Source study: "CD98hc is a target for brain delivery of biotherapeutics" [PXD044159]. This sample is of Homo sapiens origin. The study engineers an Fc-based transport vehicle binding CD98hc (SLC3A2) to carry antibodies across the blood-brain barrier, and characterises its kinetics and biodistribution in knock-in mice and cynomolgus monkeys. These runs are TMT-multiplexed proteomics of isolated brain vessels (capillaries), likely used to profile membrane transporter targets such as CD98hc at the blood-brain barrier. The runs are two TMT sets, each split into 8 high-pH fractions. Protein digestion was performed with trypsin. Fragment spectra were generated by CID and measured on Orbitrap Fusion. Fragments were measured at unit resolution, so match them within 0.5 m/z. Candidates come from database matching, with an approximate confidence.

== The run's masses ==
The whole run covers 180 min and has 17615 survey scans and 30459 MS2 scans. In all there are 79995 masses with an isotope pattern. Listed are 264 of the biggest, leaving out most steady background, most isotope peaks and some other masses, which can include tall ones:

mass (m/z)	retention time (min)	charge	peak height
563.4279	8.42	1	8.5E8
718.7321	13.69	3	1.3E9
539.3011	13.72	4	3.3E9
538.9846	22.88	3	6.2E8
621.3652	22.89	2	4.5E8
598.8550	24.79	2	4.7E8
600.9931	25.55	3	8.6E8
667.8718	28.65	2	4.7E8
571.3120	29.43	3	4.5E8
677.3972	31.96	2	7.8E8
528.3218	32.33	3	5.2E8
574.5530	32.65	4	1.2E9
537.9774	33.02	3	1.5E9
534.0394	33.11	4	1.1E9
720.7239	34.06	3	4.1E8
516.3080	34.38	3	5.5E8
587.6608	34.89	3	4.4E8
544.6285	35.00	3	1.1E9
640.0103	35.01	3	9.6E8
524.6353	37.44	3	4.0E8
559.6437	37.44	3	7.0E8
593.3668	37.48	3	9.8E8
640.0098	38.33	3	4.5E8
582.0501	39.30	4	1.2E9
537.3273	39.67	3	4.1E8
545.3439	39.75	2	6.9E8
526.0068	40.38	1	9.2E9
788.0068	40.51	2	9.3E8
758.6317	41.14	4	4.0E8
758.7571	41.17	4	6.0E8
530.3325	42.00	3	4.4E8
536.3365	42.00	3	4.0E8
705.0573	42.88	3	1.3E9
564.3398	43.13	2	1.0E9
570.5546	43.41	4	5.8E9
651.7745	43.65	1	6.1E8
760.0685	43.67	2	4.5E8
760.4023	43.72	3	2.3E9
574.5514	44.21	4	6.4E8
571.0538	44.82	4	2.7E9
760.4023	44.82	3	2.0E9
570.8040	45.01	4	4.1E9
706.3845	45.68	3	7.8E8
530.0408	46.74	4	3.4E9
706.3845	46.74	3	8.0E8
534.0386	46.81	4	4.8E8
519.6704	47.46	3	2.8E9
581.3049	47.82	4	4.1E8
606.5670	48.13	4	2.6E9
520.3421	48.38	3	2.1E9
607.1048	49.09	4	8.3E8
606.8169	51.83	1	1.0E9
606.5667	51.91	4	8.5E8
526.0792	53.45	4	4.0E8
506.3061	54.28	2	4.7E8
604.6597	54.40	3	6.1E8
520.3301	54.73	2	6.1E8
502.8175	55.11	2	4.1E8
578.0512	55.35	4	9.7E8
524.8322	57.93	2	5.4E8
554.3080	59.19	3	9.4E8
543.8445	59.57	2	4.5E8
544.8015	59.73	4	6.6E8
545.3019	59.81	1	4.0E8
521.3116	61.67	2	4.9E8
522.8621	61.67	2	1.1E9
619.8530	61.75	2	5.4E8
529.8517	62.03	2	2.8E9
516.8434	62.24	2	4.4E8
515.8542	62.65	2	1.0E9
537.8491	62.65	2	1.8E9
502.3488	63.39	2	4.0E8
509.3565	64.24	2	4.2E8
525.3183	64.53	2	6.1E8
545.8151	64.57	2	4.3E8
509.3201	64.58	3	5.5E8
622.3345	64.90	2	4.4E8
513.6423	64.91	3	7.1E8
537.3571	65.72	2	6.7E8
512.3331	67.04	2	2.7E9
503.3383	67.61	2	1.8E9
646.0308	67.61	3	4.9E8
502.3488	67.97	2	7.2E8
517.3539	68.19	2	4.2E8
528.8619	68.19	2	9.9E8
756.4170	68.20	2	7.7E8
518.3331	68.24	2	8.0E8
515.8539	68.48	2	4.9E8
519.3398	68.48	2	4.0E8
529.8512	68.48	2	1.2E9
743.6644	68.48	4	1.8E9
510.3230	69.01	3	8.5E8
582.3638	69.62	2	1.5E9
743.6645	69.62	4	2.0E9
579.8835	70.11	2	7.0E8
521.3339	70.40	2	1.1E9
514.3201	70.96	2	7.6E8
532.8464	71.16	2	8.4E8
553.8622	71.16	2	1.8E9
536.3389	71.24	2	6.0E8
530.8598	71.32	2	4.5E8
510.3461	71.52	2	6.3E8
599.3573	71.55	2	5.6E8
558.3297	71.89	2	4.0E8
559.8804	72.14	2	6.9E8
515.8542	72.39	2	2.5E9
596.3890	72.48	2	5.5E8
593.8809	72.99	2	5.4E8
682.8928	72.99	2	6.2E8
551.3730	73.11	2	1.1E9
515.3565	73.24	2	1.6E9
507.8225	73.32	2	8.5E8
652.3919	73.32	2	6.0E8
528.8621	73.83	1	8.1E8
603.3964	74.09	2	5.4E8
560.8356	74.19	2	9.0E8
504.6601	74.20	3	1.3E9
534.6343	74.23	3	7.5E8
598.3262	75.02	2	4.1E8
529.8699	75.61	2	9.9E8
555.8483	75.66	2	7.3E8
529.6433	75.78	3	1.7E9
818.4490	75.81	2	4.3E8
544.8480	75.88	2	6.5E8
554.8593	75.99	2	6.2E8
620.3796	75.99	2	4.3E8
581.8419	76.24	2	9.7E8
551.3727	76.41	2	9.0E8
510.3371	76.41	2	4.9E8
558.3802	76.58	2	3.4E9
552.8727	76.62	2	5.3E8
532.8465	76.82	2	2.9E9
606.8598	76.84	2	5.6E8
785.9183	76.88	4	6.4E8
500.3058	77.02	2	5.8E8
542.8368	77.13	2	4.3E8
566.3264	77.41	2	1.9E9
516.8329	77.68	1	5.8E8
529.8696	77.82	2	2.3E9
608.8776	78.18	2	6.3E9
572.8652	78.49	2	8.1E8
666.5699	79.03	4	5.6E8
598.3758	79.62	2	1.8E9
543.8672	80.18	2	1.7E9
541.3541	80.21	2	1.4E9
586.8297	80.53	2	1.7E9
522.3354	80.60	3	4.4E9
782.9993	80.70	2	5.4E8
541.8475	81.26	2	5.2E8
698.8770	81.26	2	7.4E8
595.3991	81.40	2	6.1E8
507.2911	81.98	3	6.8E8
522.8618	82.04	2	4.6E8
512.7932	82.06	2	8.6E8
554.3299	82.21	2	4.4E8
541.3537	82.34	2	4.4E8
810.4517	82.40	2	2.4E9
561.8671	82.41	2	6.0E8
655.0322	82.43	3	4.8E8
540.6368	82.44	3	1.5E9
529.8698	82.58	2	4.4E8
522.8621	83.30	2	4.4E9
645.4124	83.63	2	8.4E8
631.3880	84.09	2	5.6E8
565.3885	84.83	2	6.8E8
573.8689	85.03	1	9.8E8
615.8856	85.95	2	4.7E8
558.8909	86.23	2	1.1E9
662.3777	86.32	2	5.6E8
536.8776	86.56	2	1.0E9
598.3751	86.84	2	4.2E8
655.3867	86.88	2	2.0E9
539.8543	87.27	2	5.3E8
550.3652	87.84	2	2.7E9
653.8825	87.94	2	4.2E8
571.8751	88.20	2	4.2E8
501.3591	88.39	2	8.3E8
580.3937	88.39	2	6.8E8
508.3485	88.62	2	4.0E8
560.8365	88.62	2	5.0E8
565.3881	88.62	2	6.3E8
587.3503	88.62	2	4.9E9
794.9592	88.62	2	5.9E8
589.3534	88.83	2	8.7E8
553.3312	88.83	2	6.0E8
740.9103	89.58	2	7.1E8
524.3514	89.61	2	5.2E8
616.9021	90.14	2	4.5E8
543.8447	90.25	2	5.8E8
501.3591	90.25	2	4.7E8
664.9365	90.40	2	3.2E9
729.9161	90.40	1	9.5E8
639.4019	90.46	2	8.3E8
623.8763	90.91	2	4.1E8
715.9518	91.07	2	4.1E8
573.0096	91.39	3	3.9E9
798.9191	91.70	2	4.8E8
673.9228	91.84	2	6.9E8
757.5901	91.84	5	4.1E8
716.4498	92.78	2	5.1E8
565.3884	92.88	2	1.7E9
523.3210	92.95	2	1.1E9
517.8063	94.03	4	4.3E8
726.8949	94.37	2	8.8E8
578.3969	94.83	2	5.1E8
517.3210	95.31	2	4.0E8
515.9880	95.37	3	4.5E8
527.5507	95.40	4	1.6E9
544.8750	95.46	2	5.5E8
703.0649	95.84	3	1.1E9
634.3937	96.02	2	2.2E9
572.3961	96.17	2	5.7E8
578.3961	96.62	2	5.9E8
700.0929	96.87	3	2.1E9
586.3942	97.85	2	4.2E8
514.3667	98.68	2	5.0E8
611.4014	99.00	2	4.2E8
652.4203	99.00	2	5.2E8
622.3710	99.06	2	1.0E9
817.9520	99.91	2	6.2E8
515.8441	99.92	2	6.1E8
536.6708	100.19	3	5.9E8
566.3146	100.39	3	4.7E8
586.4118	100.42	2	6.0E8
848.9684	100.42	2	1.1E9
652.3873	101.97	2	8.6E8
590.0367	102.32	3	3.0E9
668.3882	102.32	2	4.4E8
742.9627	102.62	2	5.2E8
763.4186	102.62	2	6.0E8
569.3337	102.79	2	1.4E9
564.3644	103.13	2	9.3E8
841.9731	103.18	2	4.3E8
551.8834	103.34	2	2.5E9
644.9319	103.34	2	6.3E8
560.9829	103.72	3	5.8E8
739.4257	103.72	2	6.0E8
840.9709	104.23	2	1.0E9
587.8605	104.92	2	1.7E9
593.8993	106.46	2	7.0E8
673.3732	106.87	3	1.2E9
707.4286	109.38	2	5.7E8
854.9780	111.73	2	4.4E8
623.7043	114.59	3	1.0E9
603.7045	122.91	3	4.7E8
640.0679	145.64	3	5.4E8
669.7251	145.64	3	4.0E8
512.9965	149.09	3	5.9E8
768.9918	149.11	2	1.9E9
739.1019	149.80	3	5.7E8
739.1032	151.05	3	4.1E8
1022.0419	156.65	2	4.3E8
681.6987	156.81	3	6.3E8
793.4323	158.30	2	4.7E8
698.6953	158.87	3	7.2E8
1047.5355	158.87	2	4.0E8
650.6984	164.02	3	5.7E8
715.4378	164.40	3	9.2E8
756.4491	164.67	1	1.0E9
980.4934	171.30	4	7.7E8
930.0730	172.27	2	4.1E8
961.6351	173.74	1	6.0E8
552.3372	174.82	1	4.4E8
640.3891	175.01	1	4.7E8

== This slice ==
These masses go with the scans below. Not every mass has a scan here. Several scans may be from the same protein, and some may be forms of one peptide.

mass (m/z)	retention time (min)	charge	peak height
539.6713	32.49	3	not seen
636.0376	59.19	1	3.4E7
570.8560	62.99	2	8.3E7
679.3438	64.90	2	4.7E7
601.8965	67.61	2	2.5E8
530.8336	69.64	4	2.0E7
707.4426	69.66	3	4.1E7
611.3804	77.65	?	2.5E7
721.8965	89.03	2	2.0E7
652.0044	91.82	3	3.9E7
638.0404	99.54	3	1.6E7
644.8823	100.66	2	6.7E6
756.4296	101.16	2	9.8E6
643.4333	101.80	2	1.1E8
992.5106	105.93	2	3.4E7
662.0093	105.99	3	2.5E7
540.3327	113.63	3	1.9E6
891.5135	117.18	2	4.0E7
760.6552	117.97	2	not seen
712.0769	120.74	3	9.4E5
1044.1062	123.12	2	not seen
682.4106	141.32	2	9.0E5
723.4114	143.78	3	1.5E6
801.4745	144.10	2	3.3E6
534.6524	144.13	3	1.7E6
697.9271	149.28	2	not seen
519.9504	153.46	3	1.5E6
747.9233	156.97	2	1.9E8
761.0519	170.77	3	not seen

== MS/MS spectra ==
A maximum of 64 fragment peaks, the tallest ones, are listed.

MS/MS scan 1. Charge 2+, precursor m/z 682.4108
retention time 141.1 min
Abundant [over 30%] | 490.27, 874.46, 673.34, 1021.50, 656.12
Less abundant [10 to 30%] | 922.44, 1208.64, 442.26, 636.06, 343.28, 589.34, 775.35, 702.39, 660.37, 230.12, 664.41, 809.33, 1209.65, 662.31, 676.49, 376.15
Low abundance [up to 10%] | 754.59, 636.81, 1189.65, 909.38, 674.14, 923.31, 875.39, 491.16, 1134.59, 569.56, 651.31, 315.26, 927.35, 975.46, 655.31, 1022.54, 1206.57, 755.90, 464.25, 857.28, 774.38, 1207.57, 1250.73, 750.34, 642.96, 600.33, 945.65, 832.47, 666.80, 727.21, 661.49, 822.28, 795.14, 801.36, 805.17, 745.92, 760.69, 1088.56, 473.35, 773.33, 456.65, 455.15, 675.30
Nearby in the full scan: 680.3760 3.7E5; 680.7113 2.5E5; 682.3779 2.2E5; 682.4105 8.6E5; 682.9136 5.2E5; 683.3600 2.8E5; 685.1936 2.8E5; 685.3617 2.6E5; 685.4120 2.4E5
Putative peptide: [+229.1629]-LVFIGDTLTR
Match probability: 0.99
Source protein: Enhancer of filamentation 1 (NEDD9, Q14511)
Assignments: 490.27 (y4) | 662.31 (y6 +GD) | 775.35 (y7 +I) | 922.44 (y8 +F) | 1021.50 (y9 +V) | 343.28 (b1 +[+229.1629]-L) | 442.26 (b2 +V) | 589.34 (b3 +F) | 702.39 (b4 +I) | 874.46 (b6 +GD) | 975.46 (b7 +T) | 1088.56 (b8 +L) | 1189.65 (b9 +T) | 315.26 (a1) | 673.34 (precursor-H2O++) | 491.16 (y4 isotope) | 875.39 (b6 isotope) | 923.31 (y8 isotope) | 1022.54 (y9 isotope)

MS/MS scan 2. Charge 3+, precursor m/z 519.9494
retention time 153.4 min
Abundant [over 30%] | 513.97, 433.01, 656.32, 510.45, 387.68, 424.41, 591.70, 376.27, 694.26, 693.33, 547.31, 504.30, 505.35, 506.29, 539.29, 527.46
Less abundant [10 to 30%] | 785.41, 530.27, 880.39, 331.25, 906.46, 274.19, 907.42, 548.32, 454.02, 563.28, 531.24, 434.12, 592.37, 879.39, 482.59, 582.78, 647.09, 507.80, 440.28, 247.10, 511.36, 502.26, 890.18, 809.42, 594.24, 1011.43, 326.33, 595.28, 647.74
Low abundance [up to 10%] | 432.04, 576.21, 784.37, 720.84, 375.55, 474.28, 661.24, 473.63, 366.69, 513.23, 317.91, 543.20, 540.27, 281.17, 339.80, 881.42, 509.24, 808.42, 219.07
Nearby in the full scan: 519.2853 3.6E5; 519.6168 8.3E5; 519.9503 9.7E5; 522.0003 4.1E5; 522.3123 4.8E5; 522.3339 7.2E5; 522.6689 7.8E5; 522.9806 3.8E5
Putative peptide: [+229.1629]-FGMNVTSSEK[+229.1629]
Match probability: 0.98
Source protein: Phosphatidylinositol-3,5-bisphosphate 3-phosphatase MTMR14 (MTMR14, Q8NCE2)
Assignments: 376.27 (y1 +K[+229.1629]) | 592.37 (y3 +SE) | 563.28 (y8++) | 527.46 (b8++) | 547.31 (b3-H2O) | 440.28 (y6++ or b6++) | 591.70 (b9++ or y9++) | 661.24 (b4-H2O or y4-H2O) | 879.39 (b6 or y6) | 513.97 (precursor-H2O+++)

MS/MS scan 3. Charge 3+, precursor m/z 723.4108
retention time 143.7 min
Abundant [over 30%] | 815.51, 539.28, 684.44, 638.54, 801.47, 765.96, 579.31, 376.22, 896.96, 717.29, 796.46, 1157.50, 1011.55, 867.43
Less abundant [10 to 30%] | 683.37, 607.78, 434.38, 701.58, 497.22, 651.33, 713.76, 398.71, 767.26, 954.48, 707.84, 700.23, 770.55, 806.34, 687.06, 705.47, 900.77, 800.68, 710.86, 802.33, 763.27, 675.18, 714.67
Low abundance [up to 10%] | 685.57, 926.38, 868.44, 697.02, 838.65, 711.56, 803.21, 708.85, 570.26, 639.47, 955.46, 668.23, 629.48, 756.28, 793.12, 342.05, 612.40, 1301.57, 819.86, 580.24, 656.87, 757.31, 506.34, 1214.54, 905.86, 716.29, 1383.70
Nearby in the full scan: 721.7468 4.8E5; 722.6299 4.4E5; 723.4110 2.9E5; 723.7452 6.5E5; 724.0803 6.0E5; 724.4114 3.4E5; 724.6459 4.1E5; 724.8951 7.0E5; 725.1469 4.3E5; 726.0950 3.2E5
Putative peptide: [+229.1629]-TPALALASGPC[+57.0215]VYVYK[+229.1629]
Match probability: 0.99
Source protein: BBSome complex member BBS1 (BBS1, Q8NFJ9)
Assignments: 376.22 (y1 +K[+229.1629]) | 539.28 (y2 +Y) | 638.54 (y3 +V) | 801.47 (y4 +Y) | 1157.50 (y7 +PC[+57.0215]V) | 579.31 (y7++) | 1214.54 (y8 +G) | 607.78 (y8++) | 1301.57 (y9 +S) | 651.33 (y9++) | 687.06 (y10++ +A) | 612.40 (b4) | 683.37 (b5 +A) | 796.46 (b6 +L) | 398.71 (b6++) | 867.43 (b7 +A) | 434.38 (b7++) | 954.48 (b8 +S) | 1011.55 (b9 +G) | 506.34 (b9++) | 684.44 (b12++ +PC[+57.0215]V) | 765.96 (b13++ +Y) | 815.51 (b14++ +V) | 896.96 (b15++ +Y) | 497.22 (b9-H2O++) | 806.34 (b14-H2O++) | 717.29 (precursor-H2O+++) | 639.47 (y3 isotope) | 802.33 (y4 isotope) | 868.44 (b7 isotope) | 955.46 (b8 isotope)

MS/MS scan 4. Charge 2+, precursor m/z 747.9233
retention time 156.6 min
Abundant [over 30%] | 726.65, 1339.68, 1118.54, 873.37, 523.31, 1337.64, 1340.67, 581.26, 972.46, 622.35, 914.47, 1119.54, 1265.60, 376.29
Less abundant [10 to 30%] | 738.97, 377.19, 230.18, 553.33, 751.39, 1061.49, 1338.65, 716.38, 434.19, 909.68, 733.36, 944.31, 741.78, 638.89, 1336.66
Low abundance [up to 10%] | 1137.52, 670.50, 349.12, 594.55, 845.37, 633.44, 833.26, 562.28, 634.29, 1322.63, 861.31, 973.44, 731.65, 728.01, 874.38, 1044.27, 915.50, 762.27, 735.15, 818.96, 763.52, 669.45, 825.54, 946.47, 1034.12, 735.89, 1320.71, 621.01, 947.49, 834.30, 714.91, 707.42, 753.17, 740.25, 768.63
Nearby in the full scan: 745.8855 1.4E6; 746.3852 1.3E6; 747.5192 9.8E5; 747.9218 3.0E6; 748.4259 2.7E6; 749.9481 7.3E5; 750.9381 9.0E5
Putative peptide: [+229.1629]-FGFYEVFK[+229.1629]
Match probability: 0.99
Source protein: Solute carrier family 25 member 3 (SLC25A3, Q00325)
Assignments: 523.31 (y2 +FK[+229.1629]) | 622.35 (y3 +V) | 751.39 (y4 +E) | 914.47 (y5 +Y) | 1061.49 (y6 +F) | 1118.54 (y7 +G) | 377.19 (b1 +[+229.1629]-F) | 434.19 (b2 +G) | 581.26 (b3 +F) | 873.37 (b5 +YE) | 972.46 (b6 +V) | 733.36 (y4-H2O) | 349.12 (a1) | 553.33 (a3) | 716.38 (a4) | 845.37 (a5) | 376.29 (y1 or y4++) | 738.97 (precursor-H2O++) | 874.38 (b5 isotope) | 915.50 (y5 isotope) | 973.44 (b6 isotope)

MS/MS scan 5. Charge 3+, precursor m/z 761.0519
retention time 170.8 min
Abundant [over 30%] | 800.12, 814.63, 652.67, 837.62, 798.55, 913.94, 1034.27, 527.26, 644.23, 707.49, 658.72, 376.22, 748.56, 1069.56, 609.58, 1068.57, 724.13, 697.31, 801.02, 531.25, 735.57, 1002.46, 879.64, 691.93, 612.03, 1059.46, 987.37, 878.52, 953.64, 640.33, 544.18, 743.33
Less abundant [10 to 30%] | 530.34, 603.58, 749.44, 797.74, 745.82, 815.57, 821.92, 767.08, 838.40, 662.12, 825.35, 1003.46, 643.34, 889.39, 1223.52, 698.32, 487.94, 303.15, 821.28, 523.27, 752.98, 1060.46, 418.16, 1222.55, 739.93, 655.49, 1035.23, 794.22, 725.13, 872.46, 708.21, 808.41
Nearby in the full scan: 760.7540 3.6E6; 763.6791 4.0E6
Putative peptide: [+229.1629]-GWAPTFLGYSM[+15.9949]QGLC[+47.9847]K[+229.1629]
Match probability: 0.90
Source protein: Solute carrier family 25 member 3 (SLC25A3, Q00325)
Assignments: 376.22 (y1 +K[+229.1629]) | 527.26 (y2 +C[+47.9847]) | 640.33 (y3 +L) | 697.31 (y4 +G) | 825.35 (y5 +Q) | 1059.46 (y7 +SM[+15.9949]) | 544.18 (b3 +[+229.1629]-GWA) | 889.39 (b6 +PTF) | 1002.46 (b7 +L) | 655.49 (b10++ +GYS) | 953.64 (b15++) | 808.41 (y5-NH3) | 530.34 (b8++ or y7++) | 612.03 (y8++ or b9++) | 821.28 (b13++ or y12++) | 1222.55 (y8 or b9) | 1003.46 (b7 isotope) | 1060.46 (y7 isotope)

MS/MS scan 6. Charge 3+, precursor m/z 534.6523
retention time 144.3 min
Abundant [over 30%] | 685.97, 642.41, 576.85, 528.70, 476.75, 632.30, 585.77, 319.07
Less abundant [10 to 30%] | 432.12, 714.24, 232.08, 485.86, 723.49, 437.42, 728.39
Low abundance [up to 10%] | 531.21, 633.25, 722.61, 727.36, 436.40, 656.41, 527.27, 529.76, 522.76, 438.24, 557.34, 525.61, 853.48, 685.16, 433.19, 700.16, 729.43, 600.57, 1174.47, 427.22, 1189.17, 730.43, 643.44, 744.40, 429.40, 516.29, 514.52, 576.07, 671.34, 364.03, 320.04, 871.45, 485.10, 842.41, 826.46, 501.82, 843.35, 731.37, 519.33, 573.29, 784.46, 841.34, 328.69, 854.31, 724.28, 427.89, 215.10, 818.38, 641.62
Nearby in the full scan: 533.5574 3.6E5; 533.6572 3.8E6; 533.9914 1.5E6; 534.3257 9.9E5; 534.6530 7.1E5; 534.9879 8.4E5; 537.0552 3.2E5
Putative peptide: [+229.1629]-LDVVAGSVTVLSGR
Match probability: 0.99
Source protein: EMILIN-1 (EMILIN1, Q9Y6C2)
Assignments: 232.08 (y2 +GR) | 319.07 (y3 +S) | 432.12 (y4 +L) | 531.21 (y5 +V) | 632.30 (y6 +T) | 818.38 (y8 +SV) | 557.34 (b3 +[+229.1629]-LDV) | 656.41 (b4 +V) | 727.36 (b5 +A) | 784.46 (b6 +G) | 871.45 (b7 +S) | 485.86 (b8++ +V) | 585.77 (b10++ +TV) | 642.41 (b11++ +L) | 685.97 (b12++ +S) | 427.22 (b7-H2O++) | 476.75 (b8-H2O++) | 527.27 (b9-H2O++) | 576.85 (b10-H2O++) | 714.24 (b13++ or y7-NH3) | 528.70 (precursor-H2O+++) | 433.19 (y4 isotope) | 633.25 (y6 isotope)

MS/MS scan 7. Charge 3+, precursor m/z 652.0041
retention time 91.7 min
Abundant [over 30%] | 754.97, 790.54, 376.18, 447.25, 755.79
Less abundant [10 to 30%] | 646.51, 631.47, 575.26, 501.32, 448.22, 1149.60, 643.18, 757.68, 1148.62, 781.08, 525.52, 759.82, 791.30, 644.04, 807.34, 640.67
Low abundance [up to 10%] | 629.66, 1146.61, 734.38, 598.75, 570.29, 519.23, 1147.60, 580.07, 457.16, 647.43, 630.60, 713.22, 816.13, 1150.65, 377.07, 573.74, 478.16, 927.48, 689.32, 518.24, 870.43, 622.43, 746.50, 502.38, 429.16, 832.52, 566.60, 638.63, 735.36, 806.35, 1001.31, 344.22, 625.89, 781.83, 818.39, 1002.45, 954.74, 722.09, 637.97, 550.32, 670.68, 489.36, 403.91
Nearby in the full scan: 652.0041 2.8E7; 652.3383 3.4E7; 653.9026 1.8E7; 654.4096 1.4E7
Putative peptide: [+229.1629]-NWSAAGNAFC[+57.0215]QAAK[+229.1629]
Match probability: 0.99
Source protein: Beta-soluble NSF attachment protein (NAPB, Q9H115)
Assignments: 376.18 (y1 +K[+229.1629]) | 447.25 (y2 +A) | 646.51 (y4 +QA) | 403.91 (y5++ +C[+57.0215]) | 570.29 (y8++ +NAF) | 598.75 (y9++ +G) | 713.22 (y12++ +SAA) | 344.22 (b1 +[+229.1629]-N) | 1148.62 (b9) | 575.26 (b9++) | 781.08 (b13-H2O++) | 501.32 (b8++ or y3-NH3) | 377.07 (y1 isotope) | 448.22 (y2 isotope) | 647.43 (y4 isotope)

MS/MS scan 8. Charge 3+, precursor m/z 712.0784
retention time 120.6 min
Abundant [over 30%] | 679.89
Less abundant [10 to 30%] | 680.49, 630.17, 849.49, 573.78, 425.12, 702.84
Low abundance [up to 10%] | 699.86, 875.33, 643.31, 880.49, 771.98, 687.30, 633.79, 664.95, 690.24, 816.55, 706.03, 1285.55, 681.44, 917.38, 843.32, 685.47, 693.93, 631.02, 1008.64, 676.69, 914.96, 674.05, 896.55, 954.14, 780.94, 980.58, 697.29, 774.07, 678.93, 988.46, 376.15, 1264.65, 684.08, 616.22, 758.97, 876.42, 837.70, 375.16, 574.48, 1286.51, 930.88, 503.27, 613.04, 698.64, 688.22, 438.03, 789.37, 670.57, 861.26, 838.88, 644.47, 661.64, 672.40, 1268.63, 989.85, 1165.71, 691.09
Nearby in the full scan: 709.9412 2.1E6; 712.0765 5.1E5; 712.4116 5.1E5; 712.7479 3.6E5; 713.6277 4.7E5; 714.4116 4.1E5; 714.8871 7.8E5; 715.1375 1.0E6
Putative peptide: [+229.1629]-AHVLAQPEAISTIAQSLR
Match probability: 0.99
Source protein: Disheveled-associated activator of morphogenesis 2 (DAAM2, Q86T65)
Assignments: 375.16 (y3 +SLR) | 503.27 (y4 +Q) | 687.30 (y6 +IA) | 875.33 (y8 +ST) | 988.46 (y9 +I) | 1285.55 (y12 +PEA) | 643.31 (y12++) | 917.38 (y17++) | 849.49 (b6) | 425.12 (b6++) | 573.78 (b9++ +PEA) | 630.17 (b10++ +I) | 780.94 (b13++ +STI) | 816.55 (b14++ +A) | 880.49 (b15++ +Q) | 980.58 (b17++ +SL) | 688.22 (y6 isotope) | 876.42 (y8 isotope) | 1286.51 (y12 isotope)

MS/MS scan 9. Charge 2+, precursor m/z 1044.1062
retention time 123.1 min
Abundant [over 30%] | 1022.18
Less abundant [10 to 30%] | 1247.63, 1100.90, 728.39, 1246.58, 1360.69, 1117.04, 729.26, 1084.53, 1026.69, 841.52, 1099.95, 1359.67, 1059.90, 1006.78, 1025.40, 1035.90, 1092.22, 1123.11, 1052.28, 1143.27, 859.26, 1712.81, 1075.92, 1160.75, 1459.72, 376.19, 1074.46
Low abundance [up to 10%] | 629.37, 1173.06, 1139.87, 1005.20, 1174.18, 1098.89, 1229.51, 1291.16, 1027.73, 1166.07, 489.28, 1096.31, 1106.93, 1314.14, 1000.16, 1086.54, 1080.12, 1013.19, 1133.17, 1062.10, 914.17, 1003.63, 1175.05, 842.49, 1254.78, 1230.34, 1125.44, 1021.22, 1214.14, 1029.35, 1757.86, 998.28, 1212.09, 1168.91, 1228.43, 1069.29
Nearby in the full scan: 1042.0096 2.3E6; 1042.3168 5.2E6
Putative peptide: [+229.1629]-TANLVISNWNQQIK[+229.1629]
Match probability: 0.90
Source protein: Nostrin (NOSTRIN, Q8IVI9)
Assignments: 376.19 (y1 +K[+229.1629]) | 489.28 (y2 +I) | 1246.58 (y8) | 1359.67 (y9 +I) | 629.37 (b4) | 728.39 (b5 +V) | 841.52 (b6 +I) | 1229.51 (y8-NH3) | 1230.34 (y8-NH3 isotope)

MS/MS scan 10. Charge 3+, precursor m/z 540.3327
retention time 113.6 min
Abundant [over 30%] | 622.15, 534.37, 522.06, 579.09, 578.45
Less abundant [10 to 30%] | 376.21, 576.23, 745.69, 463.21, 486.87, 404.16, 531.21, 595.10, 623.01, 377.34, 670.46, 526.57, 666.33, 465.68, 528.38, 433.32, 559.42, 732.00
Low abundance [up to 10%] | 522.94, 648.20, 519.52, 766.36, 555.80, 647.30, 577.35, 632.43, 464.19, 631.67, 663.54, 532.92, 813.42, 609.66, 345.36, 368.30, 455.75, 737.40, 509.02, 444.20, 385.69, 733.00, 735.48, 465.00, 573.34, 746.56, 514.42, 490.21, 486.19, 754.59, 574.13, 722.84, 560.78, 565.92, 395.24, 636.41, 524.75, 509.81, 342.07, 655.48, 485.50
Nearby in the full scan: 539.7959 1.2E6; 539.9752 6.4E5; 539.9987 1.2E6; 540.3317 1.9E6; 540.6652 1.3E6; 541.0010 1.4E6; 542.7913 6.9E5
Putative peptide: [+229.1629]-AQNC[+57.0215]IILLSK[+229.1629] selected as M+1
Match probability: 0.70
Other possibilities: [+229.1629]-FSQIHSILSK[+229.1629] selected as M+1 - 0.25
The fragments do not clearly separate these candidates.
Source protein: Disheveled-associated activator of morphogenesis 2 (DAAM2, Q86T65), if the peptide is right
Assignments, assuming the first: 376.21 (y1 +K[+229.1629]) | 463.21 (y2 +S) | 576.23 (y3 +L) | 522.06 (b7++) | 578.45 (b8++ +L) | 622.15 (b9++ +S) | 464.19 (y2 isotope) | 577.35 (y3 isotope)

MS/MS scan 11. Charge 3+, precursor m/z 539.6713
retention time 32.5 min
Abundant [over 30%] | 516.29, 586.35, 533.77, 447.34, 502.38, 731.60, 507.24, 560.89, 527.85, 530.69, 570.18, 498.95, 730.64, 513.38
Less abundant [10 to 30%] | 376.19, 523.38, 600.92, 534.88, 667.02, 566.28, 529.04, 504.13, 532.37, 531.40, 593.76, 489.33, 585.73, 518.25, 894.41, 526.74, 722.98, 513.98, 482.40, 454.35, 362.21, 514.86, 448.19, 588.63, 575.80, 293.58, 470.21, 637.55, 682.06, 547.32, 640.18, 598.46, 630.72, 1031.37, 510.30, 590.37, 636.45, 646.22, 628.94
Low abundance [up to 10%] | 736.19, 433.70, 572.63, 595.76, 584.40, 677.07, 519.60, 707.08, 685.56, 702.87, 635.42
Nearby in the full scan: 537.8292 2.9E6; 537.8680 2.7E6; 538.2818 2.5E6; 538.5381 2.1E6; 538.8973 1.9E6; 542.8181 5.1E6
Putative peptide: [+229.1629]-RVPQPSHPLK[+229.1629]
Match probability: 0.95
Source protein: Disheveled-associated activator of morphogenesis 2 (DAAM2, Q86T65)
Assignments: 376.19 (y1 +K[+229.1629]) | 489.33 (y2 +L) | 586.35 (y3 +P) | 454.35 (y6++ +PSH) | 518.25 (y7++ +Q) | 894.41 (b6) | 516.29 (b7++ +H) | 533.77 (precursor-H2O+++)

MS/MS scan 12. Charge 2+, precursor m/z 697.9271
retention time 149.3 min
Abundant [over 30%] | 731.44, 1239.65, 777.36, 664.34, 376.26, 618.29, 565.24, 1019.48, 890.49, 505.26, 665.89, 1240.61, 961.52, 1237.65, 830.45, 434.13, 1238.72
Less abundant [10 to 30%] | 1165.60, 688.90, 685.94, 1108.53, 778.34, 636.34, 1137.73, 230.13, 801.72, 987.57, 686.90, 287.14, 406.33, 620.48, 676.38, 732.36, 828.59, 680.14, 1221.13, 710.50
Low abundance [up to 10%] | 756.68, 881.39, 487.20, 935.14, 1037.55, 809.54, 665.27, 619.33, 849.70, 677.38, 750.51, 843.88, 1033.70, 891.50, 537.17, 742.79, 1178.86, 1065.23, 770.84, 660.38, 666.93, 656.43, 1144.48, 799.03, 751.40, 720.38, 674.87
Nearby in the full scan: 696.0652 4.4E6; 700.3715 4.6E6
Putative peptide: [+229.1629]-GFMVLIEK[+229.1629]
Match probability: 0.99
Source protein: Phosphatidylinositol-3,5-bisphosphate 3-phosphatase MTMR6 (MTMR6, Q9Y217) (or a close relative)
Assignments: 376.26 (y1 +K[+229.1629]) | 505.26 (y2 +E) | 618.29 (y3 +I) | 731.44 (y4 +L) | 830.45 (y5 +V) | 961.52 (y6 +M) | 1108.53 (y7 +F) | 287.14 (b1 +[+229.1629]-G) | 434.13 (b2 +F) | 565.24 (b3 +M) | 664.34 (b4 +V) | 777.36 (b5 +L) | 890.49 (b6 +I) | 1019.48 (b7 +E) | 487.20 (y2-H2O) | 406.33 (a2) | 537.17 (a3) | 636.34 (a4) | 688.90 (precursor-H2O++) | 619.33 (y3 isotope) | 665.27 (b4 isotope) | 732.36 (y4 isotope) | 778.34 (b5 isotope) | 891.50 (b6 isotope)

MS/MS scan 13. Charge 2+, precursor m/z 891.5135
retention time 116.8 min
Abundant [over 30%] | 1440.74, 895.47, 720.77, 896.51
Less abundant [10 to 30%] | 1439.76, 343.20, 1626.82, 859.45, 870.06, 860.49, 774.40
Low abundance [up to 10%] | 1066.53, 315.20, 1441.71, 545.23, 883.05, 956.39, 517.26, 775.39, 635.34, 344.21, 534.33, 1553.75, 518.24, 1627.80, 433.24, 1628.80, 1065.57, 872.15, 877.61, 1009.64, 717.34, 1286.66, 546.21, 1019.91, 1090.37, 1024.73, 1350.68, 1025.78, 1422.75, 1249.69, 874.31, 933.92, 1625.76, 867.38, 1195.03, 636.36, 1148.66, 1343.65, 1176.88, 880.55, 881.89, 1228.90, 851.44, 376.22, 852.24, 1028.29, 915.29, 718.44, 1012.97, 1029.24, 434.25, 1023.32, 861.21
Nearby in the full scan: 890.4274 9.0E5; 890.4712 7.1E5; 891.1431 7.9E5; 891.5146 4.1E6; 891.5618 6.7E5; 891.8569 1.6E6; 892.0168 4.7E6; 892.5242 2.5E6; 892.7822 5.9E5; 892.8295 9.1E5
Putative peptide: [+229.1629]-LPGGYGLPYTTGK[+229.1629]
Match probability: 0.99
Source protein: Elastin (ELN, P15502)
Assignments: 376.22 (y1 +K[+229.1629]) | 433.24 (y2 +G) | 534.33 (y3 +T) | 635.34 (y4 +T) | 895.47 (y6 +PY) | 1065.57 (y8 +GL) | 1439.76 (y12) | 720.77 (y12++) | 343.20 (b1 +[+229.1629]-L) | 717.34 (b5) | 774.40 (b6 +G) | 517.26 (y3-NH3) | 1422.75 (y12-NH3) | 315.20 (a1) | 859.45 (a7) | 636.36 (y4 isotope) | 775.39 (b6 isotope)

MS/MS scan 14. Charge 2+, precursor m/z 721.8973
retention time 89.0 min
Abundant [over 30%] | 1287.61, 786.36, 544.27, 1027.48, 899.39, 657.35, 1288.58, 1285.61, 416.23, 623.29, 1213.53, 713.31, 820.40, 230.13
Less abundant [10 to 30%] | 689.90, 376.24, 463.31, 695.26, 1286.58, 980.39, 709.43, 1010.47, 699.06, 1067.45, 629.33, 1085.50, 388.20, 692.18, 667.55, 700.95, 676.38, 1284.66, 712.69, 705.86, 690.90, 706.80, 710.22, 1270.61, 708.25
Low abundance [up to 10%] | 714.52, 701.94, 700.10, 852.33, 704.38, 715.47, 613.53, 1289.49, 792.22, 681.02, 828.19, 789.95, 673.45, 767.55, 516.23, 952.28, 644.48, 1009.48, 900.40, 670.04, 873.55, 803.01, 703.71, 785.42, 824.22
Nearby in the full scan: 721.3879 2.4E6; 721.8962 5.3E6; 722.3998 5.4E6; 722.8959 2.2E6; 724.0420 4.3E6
Putative peptide: [+229.1629]-WQIYC[+57.0215]SK[+229.1629]
Match probability: 0.99
Source protein: Disheveled-associated activator of morphogenesis 2 (DAAM2, Q86T65) (or a close relative)
Assignments: 376.24 (y1 +K[+229.1629]) | 463.31 (y2 +S) | 623.29 (y3 +C[+57.0215]) | 786.36 (y4 +Y) | 899.39 (y5 +I) | 1027.48 (y6 +Q) | 416.23 (b1 +[+229.1629]-W) | 544.27 (b2 +Q) | 657.35 (b3 +I) | 820.40 (b4 +Y) | 980.39 (b5 +C[+57.0215]) | 1067.45 (b6 +S) | 1009.48 (y6-H2O) | 1010.47 (y6-NH3) | 388.20 (a1) | 516.23 (a2) | 629.33 (a3) | 713.31 (precursor-H2O++) | 900.40 (y5 isotope)

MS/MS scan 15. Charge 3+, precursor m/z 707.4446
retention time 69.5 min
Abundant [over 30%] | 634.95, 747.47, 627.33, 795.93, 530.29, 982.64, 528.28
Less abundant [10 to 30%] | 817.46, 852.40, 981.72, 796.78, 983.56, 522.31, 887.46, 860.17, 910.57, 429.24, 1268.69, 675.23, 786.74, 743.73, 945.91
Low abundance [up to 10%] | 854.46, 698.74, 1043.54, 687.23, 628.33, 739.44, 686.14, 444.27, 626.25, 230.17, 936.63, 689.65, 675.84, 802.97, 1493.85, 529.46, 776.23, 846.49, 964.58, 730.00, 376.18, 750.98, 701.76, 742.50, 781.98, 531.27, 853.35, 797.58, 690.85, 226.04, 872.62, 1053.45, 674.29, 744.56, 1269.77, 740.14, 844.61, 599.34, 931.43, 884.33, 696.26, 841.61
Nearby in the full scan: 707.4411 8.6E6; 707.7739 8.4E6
Putative peptide: [+229.1629]-AGAVVPQPGAGVK[+229.1629]PGK[+229.1629]
Match probability: 0.99
Source protein: Elastin (ELN, P15502)
Assignments: 376.18 (y1 +K[+229.1629]) | 530.29 (y3 +PG) | 887.46 (y4 +K[+229.1629]) | 444.27 (y4++) | 1043.54 (y6 +GV) | 522.31 (y6++) | 1268.69 (y9 +PGA) | 634.95 (y9++) | 698.74 (y10++ +Q) | 1493.85 (y11 +P) | 747.47 (y11++) | 846.49 (y13++ +VV) | 910.57 (y15++ +GA) | 429.24 (b3 +[+229.1629]-AGA) | 528.28 (b4 +V) | 627.33 (b5 +V) | 852.40 (b7 +PQ) | 795.93 (b13++) | 844.61 (b14++ +P) | 931.43 (b8-H2O) | 599.34 (a5) | 529.46 (b4 isotope) | 531.27 (y3 isotope) | 628.33 (b5 isotope) | 853.35 (b7 isotope) | 1269.77 (y9 isotope)

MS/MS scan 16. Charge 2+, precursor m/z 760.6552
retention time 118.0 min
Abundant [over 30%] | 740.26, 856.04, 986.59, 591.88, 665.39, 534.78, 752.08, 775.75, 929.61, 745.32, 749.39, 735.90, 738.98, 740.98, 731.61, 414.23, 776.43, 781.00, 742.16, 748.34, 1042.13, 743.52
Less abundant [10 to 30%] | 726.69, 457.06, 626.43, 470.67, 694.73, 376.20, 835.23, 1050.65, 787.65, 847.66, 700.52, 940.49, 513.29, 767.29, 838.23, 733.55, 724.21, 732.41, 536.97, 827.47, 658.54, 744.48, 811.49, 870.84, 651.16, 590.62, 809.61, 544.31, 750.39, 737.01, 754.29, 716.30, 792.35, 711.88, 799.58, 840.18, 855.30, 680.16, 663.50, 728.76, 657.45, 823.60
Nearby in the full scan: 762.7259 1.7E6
Putative peptide: unidentified

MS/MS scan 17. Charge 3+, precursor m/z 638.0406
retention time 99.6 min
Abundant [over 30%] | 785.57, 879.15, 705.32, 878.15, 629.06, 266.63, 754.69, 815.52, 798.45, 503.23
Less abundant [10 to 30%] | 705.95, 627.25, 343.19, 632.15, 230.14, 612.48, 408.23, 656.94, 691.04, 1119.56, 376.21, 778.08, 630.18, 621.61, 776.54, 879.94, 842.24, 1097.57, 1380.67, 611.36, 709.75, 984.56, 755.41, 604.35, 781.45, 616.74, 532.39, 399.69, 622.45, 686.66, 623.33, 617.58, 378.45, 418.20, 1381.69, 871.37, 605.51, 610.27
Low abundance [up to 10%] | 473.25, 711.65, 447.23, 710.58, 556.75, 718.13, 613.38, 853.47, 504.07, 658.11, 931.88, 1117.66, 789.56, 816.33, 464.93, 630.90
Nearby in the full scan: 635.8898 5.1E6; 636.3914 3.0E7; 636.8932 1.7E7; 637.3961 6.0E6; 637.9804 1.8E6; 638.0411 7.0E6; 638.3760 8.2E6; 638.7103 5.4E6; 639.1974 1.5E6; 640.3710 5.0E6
Putative peptide: [+229.1629]-IC[+57.0215]PPSSLLPADRK[+229.1629]
Match probability: 0.99
Source protein: BTB/POZ domain-containing protein KCTD16 (KCTD16, Q68DU8)
Assignments: 376.21 (y1 +K[+229.1629]) | 532.39 (y2 +R) | 266.63 (y2++) | 815.52 (y5 +PAD) | 408.23 (y5++) | 464.93 (y6++ +L) | 656.94 (y10++) | 705.32 (y11++ +P) | 785.57 (y12++ +C[+57.0215]) | 343.19 (b1 +[+229.1629]-I) | 503.23 (b2 +C[+57.0215]) | 871.37 (b6) | 984.56 (b7 +L) | 1097.57 (b8 +L) | 1380.67 (b11 +PAD) | 691.04 (b11++) | 798.45 (y5-NH3) | 632.15 (precursor-H2O+++) | 504.07 (b2 isotope) | 816.33 (y5 isotope) | 1381.69 (b11 isotope)

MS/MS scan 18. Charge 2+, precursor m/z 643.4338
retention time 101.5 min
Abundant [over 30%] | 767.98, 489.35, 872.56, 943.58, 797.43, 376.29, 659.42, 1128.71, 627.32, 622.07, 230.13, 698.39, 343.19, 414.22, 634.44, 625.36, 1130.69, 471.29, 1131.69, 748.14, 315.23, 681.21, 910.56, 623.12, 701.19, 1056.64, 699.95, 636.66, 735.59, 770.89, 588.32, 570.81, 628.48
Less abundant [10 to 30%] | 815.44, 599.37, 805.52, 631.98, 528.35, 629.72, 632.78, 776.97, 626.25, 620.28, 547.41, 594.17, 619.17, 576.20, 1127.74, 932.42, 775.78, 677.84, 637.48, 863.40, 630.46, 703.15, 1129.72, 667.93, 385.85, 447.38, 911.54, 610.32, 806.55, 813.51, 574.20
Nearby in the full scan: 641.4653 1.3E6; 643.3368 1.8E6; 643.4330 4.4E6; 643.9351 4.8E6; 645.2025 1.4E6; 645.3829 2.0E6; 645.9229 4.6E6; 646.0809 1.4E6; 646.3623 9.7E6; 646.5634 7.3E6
Putative peptide: [+229.1629]-LAGRGLIK[+229.1629]
Match probability: 0.50
Other possibilities: another sequence or form - 0.50
Source protein: Mediator of RNA polymerase II transcription subunit 23 (MED23, Q9ULK4), if the peptide is right
Assignments: 376.29 (y1 +K[+229.1629]) | 489.35 (y2 +I) | 659.42 (y4 +GL) | 815.44 (y5 +R) | 872.56 (y6 +G) | 943.58 (y7 +A) | 343.19 (b1 +[+229.1629]-L) | 414.22 (b2 +A) | 471.29 (b3 +G) | 627.32 (b4 +R) | 797.43 (b6 +GL) | 910.56 (b7 +I) | 610.32 (b4-NH3) | 315.23 (a1) | 599.37 (a4) | 634.44 (precursor-H2O++) | 628.48 (b4 isotope) | 911.54 (b7 isotope)

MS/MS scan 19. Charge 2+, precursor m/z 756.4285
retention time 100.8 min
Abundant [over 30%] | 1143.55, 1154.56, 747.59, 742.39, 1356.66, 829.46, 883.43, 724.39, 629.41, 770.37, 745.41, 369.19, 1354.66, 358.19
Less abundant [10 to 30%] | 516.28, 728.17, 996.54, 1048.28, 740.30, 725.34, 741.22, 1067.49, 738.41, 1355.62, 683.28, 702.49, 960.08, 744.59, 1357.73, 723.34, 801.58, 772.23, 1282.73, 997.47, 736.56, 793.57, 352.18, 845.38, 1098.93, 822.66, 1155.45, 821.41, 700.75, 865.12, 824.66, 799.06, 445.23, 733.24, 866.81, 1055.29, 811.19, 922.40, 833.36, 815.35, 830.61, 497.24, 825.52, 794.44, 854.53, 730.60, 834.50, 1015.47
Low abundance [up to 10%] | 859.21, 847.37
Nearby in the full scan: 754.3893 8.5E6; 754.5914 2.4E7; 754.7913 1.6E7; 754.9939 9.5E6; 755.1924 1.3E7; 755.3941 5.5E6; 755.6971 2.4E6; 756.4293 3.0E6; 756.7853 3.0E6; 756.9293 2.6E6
Putative peptide: [+229.1629]-QSALISWQPPR
Match probability: 0.99
Source protein: Tenascin-R (TNR, Q92752)
Assignments: 369.19 (y3 +PPR) | 497.24 (y4 +Q) | 683.28 (y5 +W) | 770.37 (y6 +S) | 883.43 (y7 +I) | 996.54 (y8 +L) | 1067.49 (y9 +A) | 1154.56 (y10 +S) | 358.19 (b1 +[+229.1629]-Q) | 445.23 (b2 +S) | 516.28 (b3 +A) | 629.41 (b4 +L) | 742.39 (b5 +I) | 829.46 (b6 +S) | 1015.47 (b7 +W) | 1143.55 (b8 +Q) | 352.18 (y3-NH3) | 724.39 (b5-H2O) | 747.59 (precursor-H2O++) | 725.34 (b5-H2O isotope) | 830.61 (b6 isotope) | 997.47 (y8 isotope) | 1155.45 (y10 isotope)

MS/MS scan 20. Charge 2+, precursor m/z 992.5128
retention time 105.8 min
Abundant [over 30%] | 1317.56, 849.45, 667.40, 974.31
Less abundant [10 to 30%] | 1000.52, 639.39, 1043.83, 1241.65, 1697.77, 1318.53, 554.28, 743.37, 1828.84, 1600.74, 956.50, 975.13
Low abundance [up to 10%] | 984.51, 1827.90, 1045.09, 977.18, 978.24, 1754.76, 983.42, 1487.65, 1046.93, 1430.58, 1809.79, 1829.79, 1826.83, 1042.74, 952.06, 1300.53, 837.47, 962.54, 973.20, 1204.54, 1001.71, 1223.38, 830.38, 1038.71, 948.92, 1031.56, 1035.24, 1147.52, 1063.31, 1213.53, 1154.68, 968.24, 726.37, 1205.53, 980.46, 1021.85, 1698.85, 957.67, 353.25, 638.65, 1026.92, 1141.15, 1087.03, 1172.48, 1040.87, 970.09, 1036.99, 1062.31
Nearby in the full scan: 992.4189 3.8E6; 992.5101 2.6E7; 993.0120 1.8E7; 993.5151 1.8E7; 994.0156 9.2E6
Putative peptide: [+229.1629]-GPP[+15.9949]GLP[+15.9949]GFP[+15.9949]GSP[+15.9949]GPMGIR
Match probability: 0.60
Other possibilities: [+229.1629]-GPP[+15.9949]GLP[+15.9949]GFP[+15.9949]GSPGPM[+15.9949]GIR - 0.05; another sequence or form - 0.35
The fragments leave the site open.
Source protein: Collagen alpha-3(IV) chain (COL4A3, Q01955), if the peptide is right
Assignments, assuming the first: 743.37 (y7) | 830.38 (y8 +S) | 1000.52 (y10 +P[+15.9949]G) | 1147.52 (y11 +F) | 1204.54 (y12 +G) | 1317.56 (y13 +P[+15.9949]) | 1430.58 (y14 +L) | 1487.65 (y15 +G) | 1600.74 (y16 +P[+15.9949]) | 1697.77 (y17 +P) | 849.45 (y17++) | 554.28 (b4) | 667.40 (b5 +L) | 837.47 (b7 +P[+15.9949]G) | 984.51 (b8 +F) | 1154.68 (b10 +P[+15.9949]G) | 1241.65 (b11 +S) | 1809.79 (b17) | 726.37 (y7-NH3) | 1300.53 (y13-NH3) | 639.39 (a5) | 956.50 (a8) | 1001.71 (y10 isotope) | 1205.53 (y12 isotope) | 1318.53 (y13 isotope) | 1698.85 (y17 isotope)

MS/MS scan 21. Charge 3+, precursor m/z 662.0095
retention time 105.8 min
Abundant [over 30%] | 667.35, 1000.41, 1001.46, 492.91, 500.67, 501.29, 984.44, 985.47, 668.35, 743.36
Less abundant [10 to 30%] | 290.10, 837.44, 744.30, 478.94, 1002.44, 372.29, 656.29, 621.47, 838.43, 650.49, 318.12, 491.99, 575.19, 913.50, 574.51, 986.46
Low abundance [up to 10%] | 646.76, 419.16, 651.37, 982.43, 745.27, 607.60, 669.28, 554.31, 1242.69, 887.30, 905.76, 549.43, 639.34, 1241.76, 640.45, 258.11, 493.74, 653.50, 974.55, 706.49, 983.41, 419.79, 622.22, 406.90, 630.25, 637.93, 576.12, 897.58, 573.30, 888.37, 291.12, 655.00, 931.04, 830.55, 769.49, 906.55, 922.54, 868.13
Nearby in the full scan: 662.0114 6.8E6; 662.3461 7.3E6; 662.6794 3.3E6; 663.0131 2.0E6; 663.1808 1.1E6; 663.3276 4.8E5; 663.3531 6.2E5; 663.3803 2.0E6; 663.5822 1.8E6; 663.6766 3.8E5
Putative peptide: [+229.1629]-GPP[+15.9949]GLP[+15.9949]GFP[+15.9949]GSP[+15.9949]GPMGIR
Match probability: 0.65
Other possibilities: another sequence or form - 0.35
Source protein: Collagen alpha-3(IV) chain (COL4A3, Q01955), if the peptide is right
Assignments: 573.30 (y5) | 630.25 (y6 +G) | 743.36 (y7 +P[+15.9949]) | 372.29 (y7++) | 887.30 (y9 +GS) | 1000.41 (y10 +P[+15.9949]) | 500.67 (y10++) | 574.51 (y11++ +F) | 554.31 (b4) | 667.35 (b5 +L) | 837.44 (b7 +P[+15.9949]G) | 419.16 (b7++) | 984.44 (b8 +F) | 492.91 (b8++) | 549.43 (b9++ +P[+15.9949]) | 621.47 (b11++ +GS) | 706.49 (b13++ +P[+15.9949]G) | 982.43 (y10-H2O) | 650.49 (y13-H2O++) | 639.34 (a5) | 656.29 (precursor-H2O+++) | 668.35 (b5 isotope) | 838.43 (b7 isotope) | 888.37 (y9 isotope)

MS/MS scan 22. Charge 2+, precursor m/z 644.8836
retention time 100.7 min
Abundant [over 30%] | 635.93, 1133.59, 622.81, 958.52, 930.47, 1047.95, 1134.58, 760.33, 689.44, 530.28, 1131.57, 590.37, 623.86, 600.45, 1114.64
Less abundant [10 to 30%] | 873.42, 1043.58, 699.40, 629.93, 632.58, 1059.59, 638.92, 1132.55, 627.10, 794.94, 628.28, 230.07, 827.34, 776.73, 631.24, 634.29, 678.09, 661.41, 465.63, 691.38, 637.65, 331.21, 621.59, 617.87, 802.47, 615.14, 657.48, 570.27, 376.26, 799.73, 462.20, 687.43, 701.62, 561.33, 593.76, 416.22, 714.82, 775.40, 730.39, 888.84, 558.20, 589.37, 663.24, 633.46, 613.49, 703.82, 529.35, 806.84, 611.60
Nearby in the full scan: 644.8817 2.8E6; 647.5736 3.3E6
Putative peptide: [+229.1629]-TMQVALGLAR
Match probability: 0.99
Source protein: Transforming growth factor-beta receptor-associated protein 1 (TGFBRAP1, Q8WUH2)
Assignments: 416.22 (y4) | 529.35 (y5 +L) | 600.45 (y6 +A) | 699.40 (y7 +V) | 827.34 (y8 +Q) | 958.52 (y9 +M) | 331.21 (b1 +[+229.1629]-T) | 462.20 (b2 +M) | 590.37 (b3 +Q) | 689.44 (b4 +V) | 760.33 (b5 +A) | 873.42 (b6 +L) | 930.47 (b7 +G) | 1043.58 (b8 +L) | 1114.64 (b9 +A) | 661.41 (a4) | 635.93 (precursor-H2O++)

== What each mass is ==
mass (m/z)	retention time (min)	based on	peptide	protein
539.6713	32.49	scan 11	[+229.1629]-RVPQPSHPLK[+229.1629]	DAAM2
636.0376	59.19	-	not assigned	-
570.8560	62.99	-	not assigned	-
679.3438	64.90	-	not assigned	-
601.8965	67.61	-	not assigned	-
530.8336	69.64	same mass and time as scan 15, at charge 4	[+229.1629]-AGAVVPQPGAGVK[+229.1629]PGK[+229.1629]	ELN
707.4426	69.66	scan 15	[+229.1629]-AGAVVPQPGAGVK[+229.1629]PGK[+229.1629]	ELN
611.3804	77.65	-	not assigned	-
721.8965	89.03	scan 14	[+229.1629]-WQIYC[+57.0215]SK[+229.1629]	DAAM2 (or a close relative)
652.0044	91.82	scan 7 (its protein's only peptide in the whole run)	[+229.1629]-NWSAAGNAFC[+57.0215]QAAK[+229.1629]	NAPB (rests on one peptide)
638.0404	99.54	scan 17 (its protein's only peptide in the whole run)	[+229.1629]-IC[+57.0215]PPSSLLPADRK[+229.1629]	KCTD16 (rests on one peptide)
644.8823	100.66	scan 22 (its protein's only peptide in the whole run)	[+229.1629]-TMQVALGLAR	TGFBRAP1 (rests on one peptide)
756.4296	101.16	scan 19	[+229.1629]-QSALISWQPPR	TNR
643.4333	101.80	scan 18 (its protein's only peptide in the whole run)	[+229.1629]-LAGRGLIK[+229.1629] (only a guess)	MED23, if the peptide is right (rests on one peptide)
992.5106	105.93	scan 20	[+229.1629]-GPP[+15.9949]GLP[+15.9949]GFP[+15.9949]GSP[+15.9949]GPMGIR (uncertain)	COL4A3, if the peptide is right
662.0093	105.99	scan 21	[+229.1629]-GPP[+15.9949]GLP[+15.9949]GFP[+15.9949]GSP[+15.9949]GPMGIR (uncertain)	COL4A3, if the peptide is right
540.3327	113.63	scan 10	[+229.1629]-AQNC[+57.0215]IILLSK[+229.1629] selected as M+1 (uncertain)	DAAM2, if the peptide is right
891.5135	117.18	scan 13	[+229.1629]-LPGGYGLPYTTGK[+229.1629]	ELN
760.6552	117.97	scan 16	not assigned	-
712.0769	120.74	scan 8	[+229.1629]-AHVLAQPEAISTIAQSLR	DAAM2
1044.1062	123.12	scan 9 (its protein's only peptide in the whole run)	[+229.1629]-TANLVISNWNQQIK[+229.1629]	NOSTRIN (rests on one peptide)
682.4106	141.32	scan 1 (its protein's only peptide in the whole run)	[+229.1629]-LVFIGDTLTR	NEDD9 (rests on one peptide)
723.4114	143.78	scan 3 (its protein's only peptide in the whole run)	[+229.1629]-TPALALASGPC[+57.0215]VYVYK[+229.1629]	BBS1 (rests on one peptide)
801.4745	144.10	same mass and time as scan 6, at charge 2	[+229.1629]-LDVVAGSVTVLSGR	EMILIN1
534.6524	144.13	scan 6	[+229.1629]-LDVVAGSVTVLSGR	EMILIN1
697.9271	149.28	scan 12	[+229.1629]-GFMVLIEK[+229.1629]	MTMR6 (or a close relative)
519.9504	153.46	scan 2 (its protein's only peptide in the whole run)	[+229.1629]-FGMNVTSSEK[+229.1629]	MTMR14 (rests on one peptide)
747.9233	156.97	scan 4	[+229.1629]-FGFYEVFK[+229.1629]	SLC25A3
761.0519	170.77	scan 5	[+229.1629]-GWAPTFLGYSM[+15.9949]QGLC[+47.9847]K[+229.1629]	SLC25A3

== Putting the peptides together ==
- Scans 4 and 5: 2 peptides of Solute carrier family 25 member 3 (SLC25A3, Q00325). These scans cover residues 122-145 of its 362 residues.
- Scans 8, 11 and 14: 3 peptides of Disheveled-associated activator of morphogenesis 2 (DAAM2, Q86T65). These scans cover residues 78-84, 192-209 and 597-606 of its 1068 residues. 1 of the peptides could also come from a close relative. Scan 10 may belong here too.
- Scans 13 and 15: 2 peptides of Elastin (ELN, P15502). These scans cover residues 125-140 and 213-225 of its 786 residues.